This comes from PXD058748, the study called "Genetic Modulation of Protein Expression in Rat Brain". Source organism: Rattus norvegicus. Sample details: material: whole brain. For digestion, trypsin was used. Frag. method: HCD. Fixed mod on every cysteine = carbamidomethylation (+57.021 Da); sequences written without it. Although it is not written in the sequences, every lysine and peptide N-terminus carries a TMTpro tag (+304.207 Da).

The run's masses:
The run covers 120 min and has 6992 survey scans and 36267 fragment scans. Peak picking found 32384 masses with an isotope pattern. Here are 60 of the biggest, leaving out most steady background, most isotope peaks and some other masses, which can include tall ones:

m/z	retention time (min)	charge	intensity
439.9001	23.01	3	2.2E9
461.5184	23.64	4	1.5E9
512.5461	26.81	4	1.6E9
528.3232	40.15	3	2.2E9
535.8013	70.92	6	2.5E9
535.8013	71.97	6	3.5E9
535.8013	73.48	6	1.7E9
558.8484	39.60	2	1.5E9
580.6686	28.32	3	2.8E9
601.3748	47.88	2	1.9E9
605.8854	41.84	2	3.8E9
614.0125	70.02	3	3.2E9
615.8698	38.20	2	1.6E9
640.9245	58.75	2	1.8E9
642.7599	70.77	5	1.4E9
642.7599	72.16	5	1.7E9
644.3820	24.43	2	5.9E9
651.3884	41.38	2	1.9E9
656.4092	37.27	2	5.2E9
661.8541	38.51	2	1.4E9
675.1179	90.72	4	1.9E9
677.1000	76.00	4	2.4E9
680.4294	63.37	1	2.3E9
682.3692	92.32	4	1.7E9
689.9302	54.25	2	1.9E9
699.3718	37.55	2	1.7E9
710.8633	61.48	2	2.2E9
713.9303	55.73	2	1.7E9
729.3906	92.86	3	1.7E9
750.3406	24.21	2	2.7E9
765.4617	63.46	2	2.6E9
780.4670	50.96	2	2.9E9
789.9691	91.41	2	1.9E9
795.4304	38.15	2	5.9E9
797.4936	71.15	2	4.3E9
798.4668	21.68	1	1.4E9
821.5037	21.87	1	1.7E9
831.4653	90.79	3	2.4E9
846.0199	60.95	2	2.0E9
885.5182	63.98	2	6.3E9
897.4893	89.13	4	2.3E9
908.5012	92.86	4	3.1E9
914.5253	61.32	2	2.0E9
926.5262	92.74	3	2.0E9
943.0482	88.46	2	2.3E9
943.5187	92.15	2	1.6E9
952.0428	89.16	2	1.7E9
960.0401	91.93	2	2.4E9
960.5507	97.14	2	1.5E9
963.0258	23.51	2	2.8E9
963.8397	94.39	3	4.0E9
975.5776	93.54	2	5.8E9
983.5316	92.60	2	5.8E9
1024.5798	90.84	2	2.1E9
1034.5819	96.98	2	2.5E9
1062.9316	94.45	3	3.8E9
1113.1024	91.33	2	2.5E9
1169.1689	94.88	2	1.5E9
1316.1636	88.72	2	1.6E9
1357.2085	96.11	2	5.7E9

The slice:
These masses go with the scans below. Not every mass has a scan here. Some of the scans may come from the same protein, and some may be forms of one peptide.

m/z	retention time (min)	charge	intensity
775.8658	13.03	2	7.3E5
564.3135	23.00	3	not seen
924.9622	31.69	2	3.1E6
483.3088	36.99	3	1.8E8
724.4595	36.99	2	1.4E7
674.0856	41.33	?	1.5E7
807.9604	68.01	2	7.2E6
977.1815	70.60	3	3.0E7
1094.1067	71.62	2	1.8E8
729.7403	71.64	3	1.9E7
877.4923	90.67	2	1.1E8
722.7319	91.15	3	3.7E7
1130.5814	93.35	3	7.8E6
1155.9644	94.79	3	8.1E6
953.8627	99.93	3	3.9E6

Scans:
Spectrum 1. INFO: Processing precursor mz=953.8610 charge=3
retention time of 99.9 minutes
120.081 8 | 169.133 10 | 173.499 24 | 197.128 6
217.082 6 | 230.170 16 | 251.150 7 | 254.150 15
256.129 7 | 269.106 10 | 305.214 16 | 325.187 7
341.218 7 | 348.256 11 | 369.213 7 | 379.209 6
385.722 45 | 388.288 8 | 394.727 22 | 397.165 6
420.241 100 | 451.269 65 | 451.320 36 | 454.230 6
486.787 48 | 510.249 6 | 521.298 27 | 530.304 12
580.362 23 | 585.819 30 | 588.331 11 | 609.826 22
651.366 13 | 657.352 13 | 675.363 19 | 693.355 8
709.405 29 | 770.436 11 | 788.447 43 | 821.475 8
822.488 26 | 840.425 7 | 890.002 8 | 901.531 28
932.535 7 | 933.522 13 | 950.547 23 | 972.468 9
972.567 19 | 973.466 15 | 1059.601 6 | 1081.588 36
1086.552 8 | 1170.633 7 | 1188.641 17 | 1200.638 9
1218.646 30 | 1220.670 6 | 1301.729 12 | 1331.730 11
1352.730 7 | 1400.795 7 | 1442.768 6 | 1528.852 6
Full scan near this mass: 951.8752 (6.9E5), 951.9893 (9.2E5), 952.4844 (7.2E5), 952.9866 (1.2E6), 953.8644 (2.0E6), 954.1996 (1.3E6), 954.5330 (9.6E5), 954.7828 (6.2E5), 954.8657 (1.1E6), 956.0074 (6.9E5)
Suggested sequence: DPASLLASELVQLHMQLEEK
Confidence: 99%
Other candidates: none close
Fragment ions: 217.08 is int. SE, 251.15 is int. LH, 256.13 is int. PAS, 269.11 is int. HM, 305.21 is tag ion, 341.22 is int. LVQ, 369.21 is int. PASL, 379.21 is int. QLH, 397.17 is int. HMQ, 420.24 is b1, 451.32 is y1, 510.25 is int. QLHM, 580.36 is y2, 588.33 is b3, 609.83 is y7(2+), 657.35 is b4-H2O, 675.36 is b4, 709.41 is y3, 770.44 is b5-H2O, 788.45 is b5, 822.49 is y4, 890.00 is b14(2+), 901.53 is b6, 932.54 is y5-H2O, 933.52 is y5-NH3, 950.55 is y5, 972.57 is b7, 1059.60 is b8, 1081.59 is y6, 1170.63 is b9-H2O, 1188.64 is b9, 1200.64 is y7-H2O, 1218.65 is y7, 1220.67 is y19(2+), 1301.73 is b10, 1331.73 is y8, 1400.80 is b11, 1442.77 is y9-NH3, 1528.85 is b12

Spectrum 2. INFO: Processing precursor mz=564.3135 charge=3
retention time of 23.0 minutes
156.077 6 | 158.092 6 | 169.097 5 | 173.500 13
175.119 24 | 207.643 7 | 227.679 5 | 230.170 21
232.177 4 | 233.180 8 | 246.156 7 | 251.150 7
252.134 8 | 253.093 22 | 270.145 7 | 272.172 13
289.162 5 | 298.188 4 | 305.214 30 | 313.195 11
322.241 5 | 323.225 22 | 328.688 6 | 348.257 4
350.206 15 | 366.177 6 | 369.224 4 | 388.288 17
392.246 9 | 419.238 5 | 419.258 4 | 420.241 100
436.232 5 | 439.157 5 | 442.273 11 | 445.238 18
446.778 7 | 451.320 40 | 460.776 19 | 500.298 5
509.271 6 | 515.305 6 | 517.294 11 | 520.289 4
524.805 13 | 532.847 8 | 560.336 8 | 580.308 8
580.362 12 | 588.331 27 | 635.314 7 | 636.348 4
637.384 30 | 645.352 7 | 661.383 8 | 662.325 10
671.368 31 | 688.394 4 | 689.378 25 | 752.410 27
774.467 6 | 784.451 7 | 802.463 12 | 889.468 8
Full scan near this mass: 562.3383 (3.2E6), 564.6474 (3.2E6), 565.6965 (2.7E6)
Suggested sequence: DPATLHDGEK
Confidence: 99%
Other candidates: none close
Fragment ions: 169.10 is int. PA, 251.15 is int. LH, 252.13 is int. PAT-H2O, 253.09 is int. HD, 270.15 is int. PAT, 305.21 is tag ion, 366.18 is int. LHD, 392.25 is a1, 420.24 is b1, 436.23 is y5-H2O(2+), 439.16 is int. HDGE, 445.24 is y5(2+), 451.32 is y1, 517.29 is b2, 520.29 is int. PATLH, 560.34 is a3, 580.36 is y2, 588.33 is b3, 635.31 is int. PATLHD, 636.35 is y9(2+), 637.38 is y3, 661.38 is a4, 671.37 is b4-H2O, 689.38 is b4, 752.41 is y4, 774.47 is a5, 784.45 is b5-H2O, 802.46 is b5, 889.47 is y5

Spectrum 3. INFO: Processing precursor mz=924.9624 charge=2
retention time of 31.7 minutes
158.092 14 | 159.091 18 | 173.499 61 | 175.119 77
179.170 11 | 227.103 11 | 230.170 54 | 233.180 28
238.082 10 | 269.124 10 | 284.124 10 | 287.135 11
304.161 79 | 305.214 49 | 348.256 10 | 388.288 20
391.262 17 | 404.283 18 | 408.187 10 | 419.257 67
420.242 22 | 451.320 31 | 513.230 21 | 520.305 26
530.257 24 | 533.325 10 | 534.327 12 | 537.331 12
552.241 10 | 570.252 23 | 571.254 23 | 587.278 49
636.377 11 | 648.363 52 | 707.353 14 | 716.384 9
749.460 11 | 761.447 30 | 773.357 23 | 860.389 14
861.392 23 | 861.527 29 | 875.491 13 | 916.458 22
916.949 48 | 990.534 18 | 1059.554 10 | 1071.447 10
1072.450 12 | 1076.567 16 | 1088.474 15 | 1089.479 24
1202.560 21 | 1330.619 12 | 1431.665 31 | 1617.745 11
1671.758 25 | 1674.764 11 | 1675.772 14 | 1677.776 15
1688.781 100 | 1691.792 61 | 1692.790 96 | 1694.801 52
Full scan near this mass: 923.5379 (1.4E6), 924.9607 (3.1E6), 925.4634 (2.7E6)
Suggested sequence: NTQINNSWGPEER
Confidence: 99%
Other candidates: none close
Fragment ions: 158.09 is y1-NH3, 159.09 is imm(W), 175.12 is y1, 284.12 is int. GPE, 287.14 is y2-NH3, 304.16 is y2, 305.21 is tag ion, 391.26 is a1, 419.26 is b1, 513.23 is y4-NH3, 520.31 is b2, 530.26 is y4, 570.25 is y5-NH3, 587.28 is y5, 648.36 is b3, 761.45 is b4, 773.36 is y6, 860.39 is y7, 875.49 is b5, 1071.45 is y9-NH3, 1072.45 is y9-NH3 iso1, 1076.57 is b7, 1088.47 is y9

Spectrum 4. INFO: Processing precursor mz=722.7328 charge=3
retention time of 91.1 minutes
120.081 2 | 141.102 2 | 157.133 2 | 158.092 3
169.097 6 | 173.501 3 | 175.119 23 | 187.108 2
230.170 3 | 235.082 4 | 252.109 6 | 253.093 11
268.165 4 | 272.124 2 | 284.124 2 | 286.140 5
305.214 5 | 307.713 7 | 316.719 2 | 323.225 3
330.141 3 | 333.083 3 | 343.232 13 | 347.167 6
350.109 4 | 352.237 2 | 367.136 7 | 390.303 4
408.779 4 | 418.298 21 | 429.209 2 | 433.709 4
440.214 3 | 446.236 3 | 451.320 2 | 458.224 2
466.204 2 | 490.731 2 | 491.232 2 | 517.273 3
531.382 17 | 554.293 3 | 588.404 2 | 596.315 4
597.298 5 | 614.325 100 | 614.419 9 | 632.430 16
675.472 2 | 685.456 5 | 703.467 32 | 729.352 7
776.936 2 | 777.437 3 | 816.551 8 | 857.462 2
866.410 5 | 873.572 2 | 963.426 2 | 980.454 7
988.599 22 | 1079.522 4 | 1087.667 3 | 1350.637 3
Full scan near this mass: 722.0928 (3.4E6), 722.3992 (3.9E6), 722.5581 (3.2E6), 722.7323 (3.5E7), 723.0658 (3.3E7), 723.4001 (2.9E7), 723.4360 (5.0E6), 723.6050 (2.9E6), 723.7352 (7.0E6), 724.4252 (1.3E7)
Suggested sequence: LITAIGDVVNHDPAVGDR
Confidence: 99%
Other candidates: none close
Fragment ions: 141.10 is int. PA-CO, 158.09 is y1-NH3, 169.10 is int. PA, 175.12 is y1, 252.11 is int. NH, 253.09 is int. HD, 268.17 is int. PAV, 272.12 is int. GDV, 284.12 is int. DPA, 286.14 is int. IGD, 305.21 is tag ion, 330.14 is y3-NH3, 347.17 is y3, 367.14 is int. NHD, 390.30 is a1, 418.30 is b1, 429.21 is y4-NH3, 433.71 is y8(2+), 440.21 is int. PAVGD, 446.24 is y4, 466.20 is int. VNHD, 490.73 is y9(2+), 491.23 is y9(2+) iso1, 517.27 is y5, 531.38 is b2, 596.32 is y6-H2O, 597.30 is y6-NH3, 614.33 is y6, 614.42 is b3-H2O, 632.43 is b3, 675.47 is a4, 685.46 is b4-H2O, 703.47 is b4, 729.35 is y7, 776.94 is b12(2+), 777.44 is b12(2+) iso1, 816.55 is b5, 866.41 is y8, 873.57 is b6, 963.43 is y9-NH3, 980.45 is y9, 988.60 is b7, 1079.52 is y10, 1087.67 is b8, 1350.64 is y13

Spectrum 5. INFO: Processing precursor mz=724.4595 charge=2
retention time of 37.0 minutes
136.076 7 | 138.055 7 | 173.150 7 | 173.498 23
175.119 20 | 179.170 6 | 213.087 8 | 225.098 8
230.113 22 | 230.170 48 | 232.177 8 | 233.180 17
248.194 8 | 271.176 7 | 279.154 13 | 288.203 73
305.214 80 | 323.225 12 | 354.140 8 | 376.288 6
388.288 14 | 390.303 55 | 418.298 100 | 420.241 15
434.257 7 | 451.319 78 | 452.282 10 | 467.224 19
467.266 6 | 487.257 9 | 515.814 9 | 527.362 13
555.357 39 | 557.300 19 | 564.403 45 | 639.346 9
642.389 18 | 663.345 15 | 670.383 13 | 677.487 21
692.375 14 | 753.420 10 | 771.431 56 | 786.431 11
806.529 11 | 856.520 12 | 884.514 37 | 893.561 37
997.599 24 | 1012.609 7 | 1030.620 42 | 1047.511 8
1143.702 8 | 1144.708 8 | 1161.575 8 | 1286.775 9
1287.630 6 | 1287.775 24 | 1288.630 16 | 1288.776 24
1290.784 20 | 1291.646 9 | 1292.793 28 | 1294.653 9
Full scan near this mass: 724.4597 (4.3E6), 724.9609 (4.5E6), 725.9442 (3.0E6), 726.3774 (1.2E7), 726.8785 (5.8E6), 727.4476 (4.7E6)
Suggested sequence: IHSEILK
Confidence: 99%
Other candidates: none close
Fragment ions: 225.10 is int. HS, 305.21 is tag ion, 354.14 is int. HSE, 390.30 is a1, 418.30 is b1, 451.32 is y1, 467.22 is int. HSEI, 515.81 is y6(2+), 527.36 is a2, 555.36 is b2, 564.40 is y2, 642.39 is b3, 677.49 is y3, 753.42 is b4-H2O, 771.43 is b4, 806.53 is y4, 856.52 is a5, 884.51 is b5, 893.56 is y5, 997.60 is b6, 1012.61 is y6-H2O, 1030.62 is y6

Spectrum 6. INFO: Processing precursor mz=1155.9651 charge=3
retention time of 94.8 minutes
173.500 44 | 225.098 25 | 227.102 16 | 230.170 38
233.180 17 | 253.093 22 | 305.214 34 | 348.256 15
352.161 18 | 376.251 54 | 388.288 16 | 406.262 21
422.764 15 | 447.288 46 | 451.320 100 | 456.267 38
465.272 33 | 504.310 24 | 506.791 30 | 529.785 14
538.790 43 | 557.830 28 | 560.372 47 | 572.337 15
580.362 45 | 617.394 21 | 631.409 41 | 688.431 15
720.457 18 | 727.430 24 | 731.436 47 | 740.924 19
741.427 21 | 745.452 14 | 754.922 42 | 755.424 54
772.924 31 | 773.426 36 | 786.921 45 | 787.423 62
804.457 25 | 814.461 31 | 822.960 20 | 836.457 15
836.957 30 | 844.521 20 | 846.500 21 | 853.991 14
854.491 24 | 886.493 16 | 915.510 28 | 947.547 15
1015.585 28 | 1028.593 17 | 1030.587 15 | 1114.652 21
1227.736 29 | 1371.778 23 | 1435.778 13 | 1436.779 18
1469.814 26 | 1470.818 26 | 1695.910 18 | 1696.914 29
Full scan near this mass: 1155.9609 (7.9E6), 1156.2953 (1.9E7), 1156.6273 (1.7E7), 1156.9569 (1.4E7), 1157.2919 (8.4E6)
Suggested sequence: AALAGGTTM(+15.99)IIDHVVPEPGSSLLTSFEK
Confidence: 99%
Other candidates: none close
Fragment ions: 305.21 is tag ion, 348.26 is a1, 352.16 is int. DHV, 376.25 is b1, 447.29 is b2, 451.32 is y1, 560.37 is b3, 580.36 is y2, 631.41 is b4, 688.43 is b5, 727.43 is y3, 745.45 is b6, 786.92 is b13(2+), 787.42 is b13(2+) iso1, 814.46 is y4, 836.46 is b14(2+), 836.96 is b14(2+) iso1, 846.50 is b7, 915.51 is y5, 947.55 is b8, 1028.59 is y6, 1030.59 is b9-CH4SO, 1371.78 is b12-CH4SO, 1435.78 is b12, 1436.78 is b12 iso1, 1469.81 is y11, 1470.82 is y11 iso1, 1695.91 is y13, 1696.91 is y13 iso1

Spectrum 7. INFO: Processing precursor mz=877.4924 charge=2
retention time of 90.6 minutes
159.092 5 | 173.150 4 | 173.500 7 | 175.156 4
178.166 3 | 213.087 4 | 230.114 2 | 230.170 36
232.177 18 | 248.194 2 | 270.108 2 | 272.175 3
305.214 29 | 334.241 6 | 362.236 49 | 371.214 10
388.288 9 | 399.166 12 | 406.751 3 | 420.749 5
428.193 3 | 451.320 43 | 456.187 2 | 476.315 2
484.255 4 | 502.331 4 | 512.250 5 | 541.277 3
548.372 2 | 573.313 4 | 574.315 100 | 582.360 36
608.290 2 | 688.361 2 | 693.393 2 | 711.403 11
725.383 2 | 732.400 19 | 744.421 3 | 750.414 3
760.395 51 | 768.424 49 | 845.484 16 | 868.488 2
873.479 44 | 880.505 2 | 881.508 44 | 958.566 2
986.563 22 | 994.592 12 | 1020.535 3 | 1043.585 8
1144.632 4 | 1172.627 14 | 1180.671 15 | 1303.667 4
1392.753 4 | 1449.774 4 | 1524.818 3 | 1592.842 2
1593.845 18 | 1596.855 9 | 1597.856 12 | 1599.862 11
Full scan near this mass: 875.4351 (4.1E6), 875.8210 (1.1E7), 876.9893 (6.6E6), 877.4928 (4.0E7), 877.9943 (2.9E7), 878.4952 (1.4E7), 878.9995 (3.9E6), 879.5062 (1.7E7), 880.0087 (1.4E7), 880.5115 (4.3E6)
Suggested sequence: GPDWILGEMK
Confidence: 99%
Other candidates: none close
Fragment ions: 159.09 is imm(W), 213.09 is int. PD, 305.21 is tag ion, 334.24 is a1, 362.24 is b1, 399.17 is int. PDW, 451.32 is y1, 512.25 is int. PDWI, 574.32 is b3, 582.36 is y2, 688.36 is y9-NH3(2+), 693.39 is y3-H2O, 711.40 is y3, 732.40 is a4, 750.41 is y4-H2O, 760.40 is b4, 768.42 is y4, 845.48 is a5, 868.49 is precursor-H2O(2+), 873.48 is b5, 881.51 is y5, 958.57 is a6, 986.56 is b6, 994.59 is y6, 1043.59 is b7, 1144.63 is a8, 1172.63 is b8, 1180.67 is y7, 1303.67 is b9, 1392.75 is y9

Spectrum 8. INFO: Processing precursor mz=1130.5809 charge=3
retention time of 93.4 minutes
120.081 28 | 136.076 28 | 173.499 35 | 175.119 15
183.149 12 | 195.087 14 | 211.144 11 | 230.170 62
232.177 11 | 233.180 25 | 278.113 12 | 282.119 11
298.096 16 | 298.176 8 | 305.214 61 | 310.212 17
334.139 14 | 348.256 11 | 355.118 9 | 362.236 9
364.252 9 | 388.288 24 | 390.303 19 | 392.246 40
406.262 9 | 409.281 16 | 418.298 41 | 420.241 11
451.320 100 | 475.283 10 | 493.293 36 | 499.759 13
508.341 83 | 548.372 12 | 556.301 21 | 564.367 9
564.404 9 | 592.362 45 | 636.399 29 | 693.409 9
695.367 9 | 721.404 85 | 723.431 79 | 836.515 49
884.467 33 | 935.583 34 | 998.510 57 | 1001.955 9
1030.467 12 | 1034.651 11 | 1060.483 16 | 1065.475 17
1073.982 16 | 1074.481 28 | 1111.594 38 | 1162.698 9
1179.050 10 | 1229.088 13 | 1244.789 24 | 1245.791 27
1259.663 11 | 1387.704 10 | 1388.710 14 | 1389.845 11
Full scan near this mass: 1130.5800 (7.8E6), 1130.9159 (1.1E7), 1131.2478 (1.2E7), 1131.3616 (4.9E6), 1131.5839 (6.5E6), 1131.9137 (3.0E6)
Suggested sequence: STVEYNIFEGMECHGSPLVVISQGK
Confidence: 99%
Other candidates: none close
Fragment ions: 120.08 is imm(F), 136.08 is imm(Y), 183.15 is int. PL-CO, 195.09 is int. HG, 211.14 is int. PL, 278.11 is int. YN, 282.12 is int. HGS, 298.10 is int. CH, 298.18 is int. SPL, 305.21 is tag ion, 310.21 is int. PLV, 334.14 is int. FEG, 355.12 is int. CHG, 364.25 is a1, 392.25 is b1, 409.28 is int. PLVV, 451.32 is y1, 475.28 is b2-H2O, 493.29 is b2, 508.34 is y2, 564.37 is a3, 592.36 is b3, 636.40 is y3, 693.41 is a4, 721.40 is b4, 723.43 is y4, 836.52 is y5, 884.47 is b5, 935.58 is y6, 998.51 is b6, 1034.65 is y7, 1111.59 is b7, 1244.79 is y9, 1245.79 is y9 iso1, 1387.70 is b9, 1388.71 is b9 iso1

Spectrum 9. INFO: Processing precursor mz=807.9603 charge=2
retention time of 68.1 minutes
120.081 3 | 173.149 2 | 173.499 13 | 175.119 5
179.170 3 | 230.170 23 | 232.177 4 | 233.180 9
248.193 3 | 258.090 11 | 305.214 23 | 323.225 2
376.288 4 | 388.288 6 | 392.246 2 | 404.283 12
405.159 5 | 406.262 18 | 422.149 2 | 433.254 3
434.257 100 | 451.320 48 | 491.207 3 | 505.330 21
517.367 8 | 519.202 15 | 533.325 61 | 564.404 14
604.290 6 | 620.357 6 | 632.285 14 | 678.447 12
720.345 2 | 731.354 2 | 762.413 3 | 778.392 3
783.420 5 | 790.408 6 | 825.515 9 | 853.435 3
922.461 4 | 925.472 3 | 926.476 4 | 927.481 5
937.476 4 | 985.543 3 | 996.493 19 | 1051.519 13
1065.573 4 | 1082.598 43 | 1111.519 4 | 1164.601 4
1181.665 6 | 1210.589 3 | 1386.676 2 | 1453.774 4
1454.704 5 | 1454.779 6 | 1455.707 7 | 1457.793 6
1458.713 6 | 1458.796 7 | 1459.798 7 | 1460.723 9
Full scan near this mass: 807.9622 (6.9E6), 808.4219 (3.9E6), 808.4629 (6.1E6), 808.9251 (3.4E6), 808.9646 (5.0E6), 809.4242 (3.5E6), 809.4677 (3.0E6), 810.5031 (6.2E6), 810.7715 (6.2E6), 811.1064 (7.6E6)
Suggested sequence: EVPCFNIK
Confidence: 99%
Other candidates: none close
Fragment ions: 120.08 is imm(F), 258.09 is int. PC, 305.21 is tag ion, 405.16 is int. PCF, 406.26 is a1, 422.15 is int. CFN, 434.26 is b1, 451.32 is y1, 505.33 is a2, 519.20 is int. PCFN, 533.33 is b2, 564.40 is y2, 632.29 is int. PCFNI, 678.45 is y3, 762.41 is a4, 790.41 is b4, 825.52 is y4, 937.48 is b5, 985.54 is y5, 1051.52 is b6, 1065.57 is y6-NH3, 1082.60 is y6, 1164.60 is b7, 1181.67 is y7

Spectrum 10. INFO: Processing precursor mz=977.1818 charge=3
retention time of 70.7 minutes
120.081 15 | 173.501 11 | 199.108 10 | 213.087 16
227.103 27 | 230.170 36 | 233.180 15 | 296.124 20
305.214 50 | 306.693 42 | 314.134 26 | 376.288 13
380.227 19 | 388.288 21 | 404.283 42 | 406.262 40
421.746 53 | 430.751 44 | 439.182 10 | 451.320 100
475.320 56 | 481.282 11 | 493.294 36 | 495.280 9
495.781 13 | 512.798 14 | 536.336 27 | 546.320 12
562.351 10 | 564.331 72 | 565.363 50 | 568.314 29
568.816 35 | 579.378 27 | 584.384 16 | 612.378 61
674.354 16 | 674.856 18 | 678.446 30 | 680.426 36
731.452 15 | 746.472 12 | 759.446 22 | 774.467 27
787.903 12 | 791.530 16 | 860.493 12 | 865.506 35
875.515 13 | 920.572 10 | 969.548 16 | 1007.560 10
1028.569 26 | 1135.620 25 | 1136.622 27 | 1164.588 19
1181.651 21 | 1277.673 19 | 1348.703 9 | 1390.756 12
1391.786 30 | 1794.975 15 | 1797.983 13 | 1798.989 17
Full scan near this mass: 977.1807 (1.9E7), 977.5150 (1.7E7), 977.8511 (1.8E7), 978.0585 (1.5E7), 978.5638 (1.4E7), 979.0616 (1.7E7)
Suggested sequence: VAHFTFQPDPESLQYGQTQK
Confidence: 99%
Other candidates: none close
Fragment ions: 120.08 is imm(F), 199.11 is int. PE-CO, 213.09 is int. PD, 227.10 is int. PE, 296.12 is int. PES-H2O, 305.21 is tag ion, 306.69 is b3(2+), 314.13 is int. PES, 376.29 is a1, 380.23 is b4(2+), 404.28 is b1, 421.75 is b5-H2O(2+), 430.75 is b5(2+), 439.18 is int. PDPE, 451.32 is y1, 475.32 is b2, 495.28 is b6-H2O(2+), 562.35 is y2-NH3, 568.31 is b7(2+), 568.82 is b7(2+) iso1, 579.38 is y2, 584.38 is a3, 612.38 is b3, 674.35 is b9(2+), 674.86 is b9(2+) iso1, 680.43 is y3, 731.45 is a4, 759.45 is b4, 860.49 is b5, 865.51 is y5, 1007.56 is b6, 1028.57 is y6, 1135.62 is b7, 1136.62 is b7 iso1

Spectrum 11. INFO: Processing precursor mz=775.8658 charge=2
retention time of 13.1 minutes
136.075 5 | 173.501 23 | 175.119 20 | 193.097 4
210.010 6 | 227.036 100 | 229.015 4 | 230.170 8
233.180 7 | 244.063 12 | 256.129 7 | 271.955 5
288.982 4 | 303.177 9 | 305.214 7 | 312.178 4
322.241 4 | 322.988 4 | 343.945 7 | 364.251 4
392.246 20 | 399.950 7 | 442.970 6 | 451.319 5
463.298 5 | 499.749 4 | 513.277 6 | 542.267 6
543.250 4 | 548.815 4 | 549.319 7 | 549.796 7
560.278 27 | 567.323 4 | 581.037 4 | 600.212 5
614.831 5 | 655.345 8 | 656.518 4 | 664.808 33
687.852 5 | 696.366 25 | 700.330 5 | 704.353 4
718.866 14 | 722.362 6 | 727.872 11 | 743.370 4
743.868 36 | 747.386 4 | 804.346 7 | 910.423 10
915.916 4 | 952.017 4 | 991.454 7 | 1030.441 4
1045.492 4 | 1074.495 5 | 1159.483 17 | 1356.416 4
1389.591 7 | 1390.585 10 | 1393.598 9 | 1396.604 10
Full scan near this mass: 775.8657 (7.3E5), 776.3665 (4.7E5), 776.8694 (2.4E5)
Suggested sequence: SPEEEDQEAGR
Confidence: 98%
Other candidates: none close
Fragment ions: 175.12 is y1, 303.18 is y3, 305.21 is tag ion, 364.25 is a1, 392.25 is b1, 542.27 is y5-H2O, 543.25 is y5-NH3, 560.28 is y5, 747.39 is b4, 804.35 is y7, 991.45 is b6, 1159.48 is y10

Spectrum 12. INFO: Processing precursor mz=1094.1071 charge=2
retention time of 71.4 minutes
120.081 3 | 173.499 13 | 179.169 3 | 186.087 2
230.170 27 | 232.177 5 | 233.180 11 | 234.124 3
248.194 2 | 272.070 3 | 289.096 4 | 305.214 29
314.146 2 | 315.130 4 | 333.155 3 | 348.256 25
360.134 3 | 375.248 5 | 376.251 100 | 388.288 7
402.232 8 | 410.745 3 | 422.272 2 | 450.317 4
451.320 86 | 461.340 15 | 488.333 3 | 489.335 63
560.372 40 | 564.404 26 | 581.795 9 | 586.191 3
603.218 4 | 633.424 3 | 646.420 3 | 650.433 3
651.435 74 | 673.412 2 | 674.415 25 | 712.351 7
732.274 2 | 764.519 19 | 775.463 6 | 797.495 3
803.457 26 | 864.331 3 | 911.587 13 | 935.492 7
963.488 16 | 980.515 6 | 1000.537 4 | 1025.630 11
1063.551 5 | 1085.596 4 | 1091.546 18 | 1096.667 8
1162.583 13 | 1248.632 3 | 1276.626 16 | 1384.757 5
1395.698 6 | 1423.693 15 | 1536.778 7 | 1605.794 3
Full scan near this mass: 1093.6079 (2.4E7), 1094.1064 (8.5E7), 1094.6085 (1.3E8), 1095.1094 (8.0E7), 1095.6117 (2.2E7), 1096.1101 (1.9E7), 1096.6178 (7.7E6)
Suggested sequence: AIANECQANFISIK
Confidence: 99%
Other candidates: none close
Fragment ions: 120.08 is imm(F), 186.09 is int. AN, 289.10 is int. CQ, 305.21 is tag ion, 314.15 is int. QAN, 315.13 is int. ANE, 333.16 is int. ANF, 348.26 is a1, 360.13 is int. CQA, 376.25 is b1, 451.32 is y1, 461.34 is a2, 489.34 is b2, 560.37 is b3, 564.40 is y2, 633.42 is y3-H2O, 646.42 is a4, 651.44 is y3, 674.42 is b4, 764.52 is y4, 775.46 is a5, 803.46 is b5, 911.59 is y5, 935.49 is a6, 963.49 is b6, 1025.63 is y6, 1063.55 is a7, 1085.60 is precursor-NH3(2+), 1091.55 is b7, 1096.67 is y7, 1162.58 is b8, 1248.63 is a9, 1276.63 is b9, 1384.76 is y9, 1395.70 is a10, 1423.69 is b10, 1536.78 is b11, 1605.79 is b12-H2O

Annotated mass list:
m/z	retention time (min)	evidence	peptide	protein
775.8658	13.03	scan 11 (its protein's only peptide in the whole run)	SPEEEDQEAGR	Nes (rests on one peptide)
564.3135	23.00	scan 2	DPATLHDGEK	Camsap1
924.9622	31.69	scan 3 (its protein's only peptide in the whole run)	NTQINNSWGPEER	Lgals5 (or a close relative) (rests on one peptide)
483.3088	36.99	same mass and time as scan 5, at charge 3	IHSEILK	Pygm
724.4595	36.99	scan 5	IHSEILK	Pygm
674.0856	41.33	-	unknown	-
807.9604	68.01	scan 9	EVPCFNIK	Vps13a
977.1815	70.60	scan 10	VAHFTFQPDPESLQYGQTQK	Bckdhb
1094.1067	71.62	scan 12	AIANECQANFISIK	Vcp
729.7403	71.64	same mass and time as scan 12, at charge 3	AIANECQANFISIK	Vcp
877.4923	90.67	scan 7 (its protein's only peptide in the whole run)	GPDWILGEMK	Ndufv1 (rests on one peptide)
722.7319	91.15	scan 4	LITAIGDVVNHDPAVGDR	Pygm
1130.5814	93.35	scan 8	STVEYNIFEGMECHGSPLVVISQGK	Crmp1
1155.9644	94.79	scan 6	AALAGGTTM(+15.99)IIDHVVPEPGSSLLTSFEK	Crmp1
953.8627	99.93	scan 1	DPASLLASELVQLHMQLEEK	Camsap1

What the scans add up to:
- Scans 1 and 2: 2 peptides of Calmodulin-regulated spectrin-associated protein 1 (Camsap1, D3Z8E6). These scans cover residues 886-905 and 1000-1009 of its 1604 residues.
- Scans 4 and 5: 2 peptides of Glycogen phosphorylase, muscle form (Pygm, P09812). These scans cover residues 459-465 and 623-640 of its 842 residues.
- Scans 6 and 8: 2 peptides of Dihydropyrimidinase-related protein 1 (Crmp1, Q62950). These scans cover residues 95-122 and 427-451 of its 572 residues.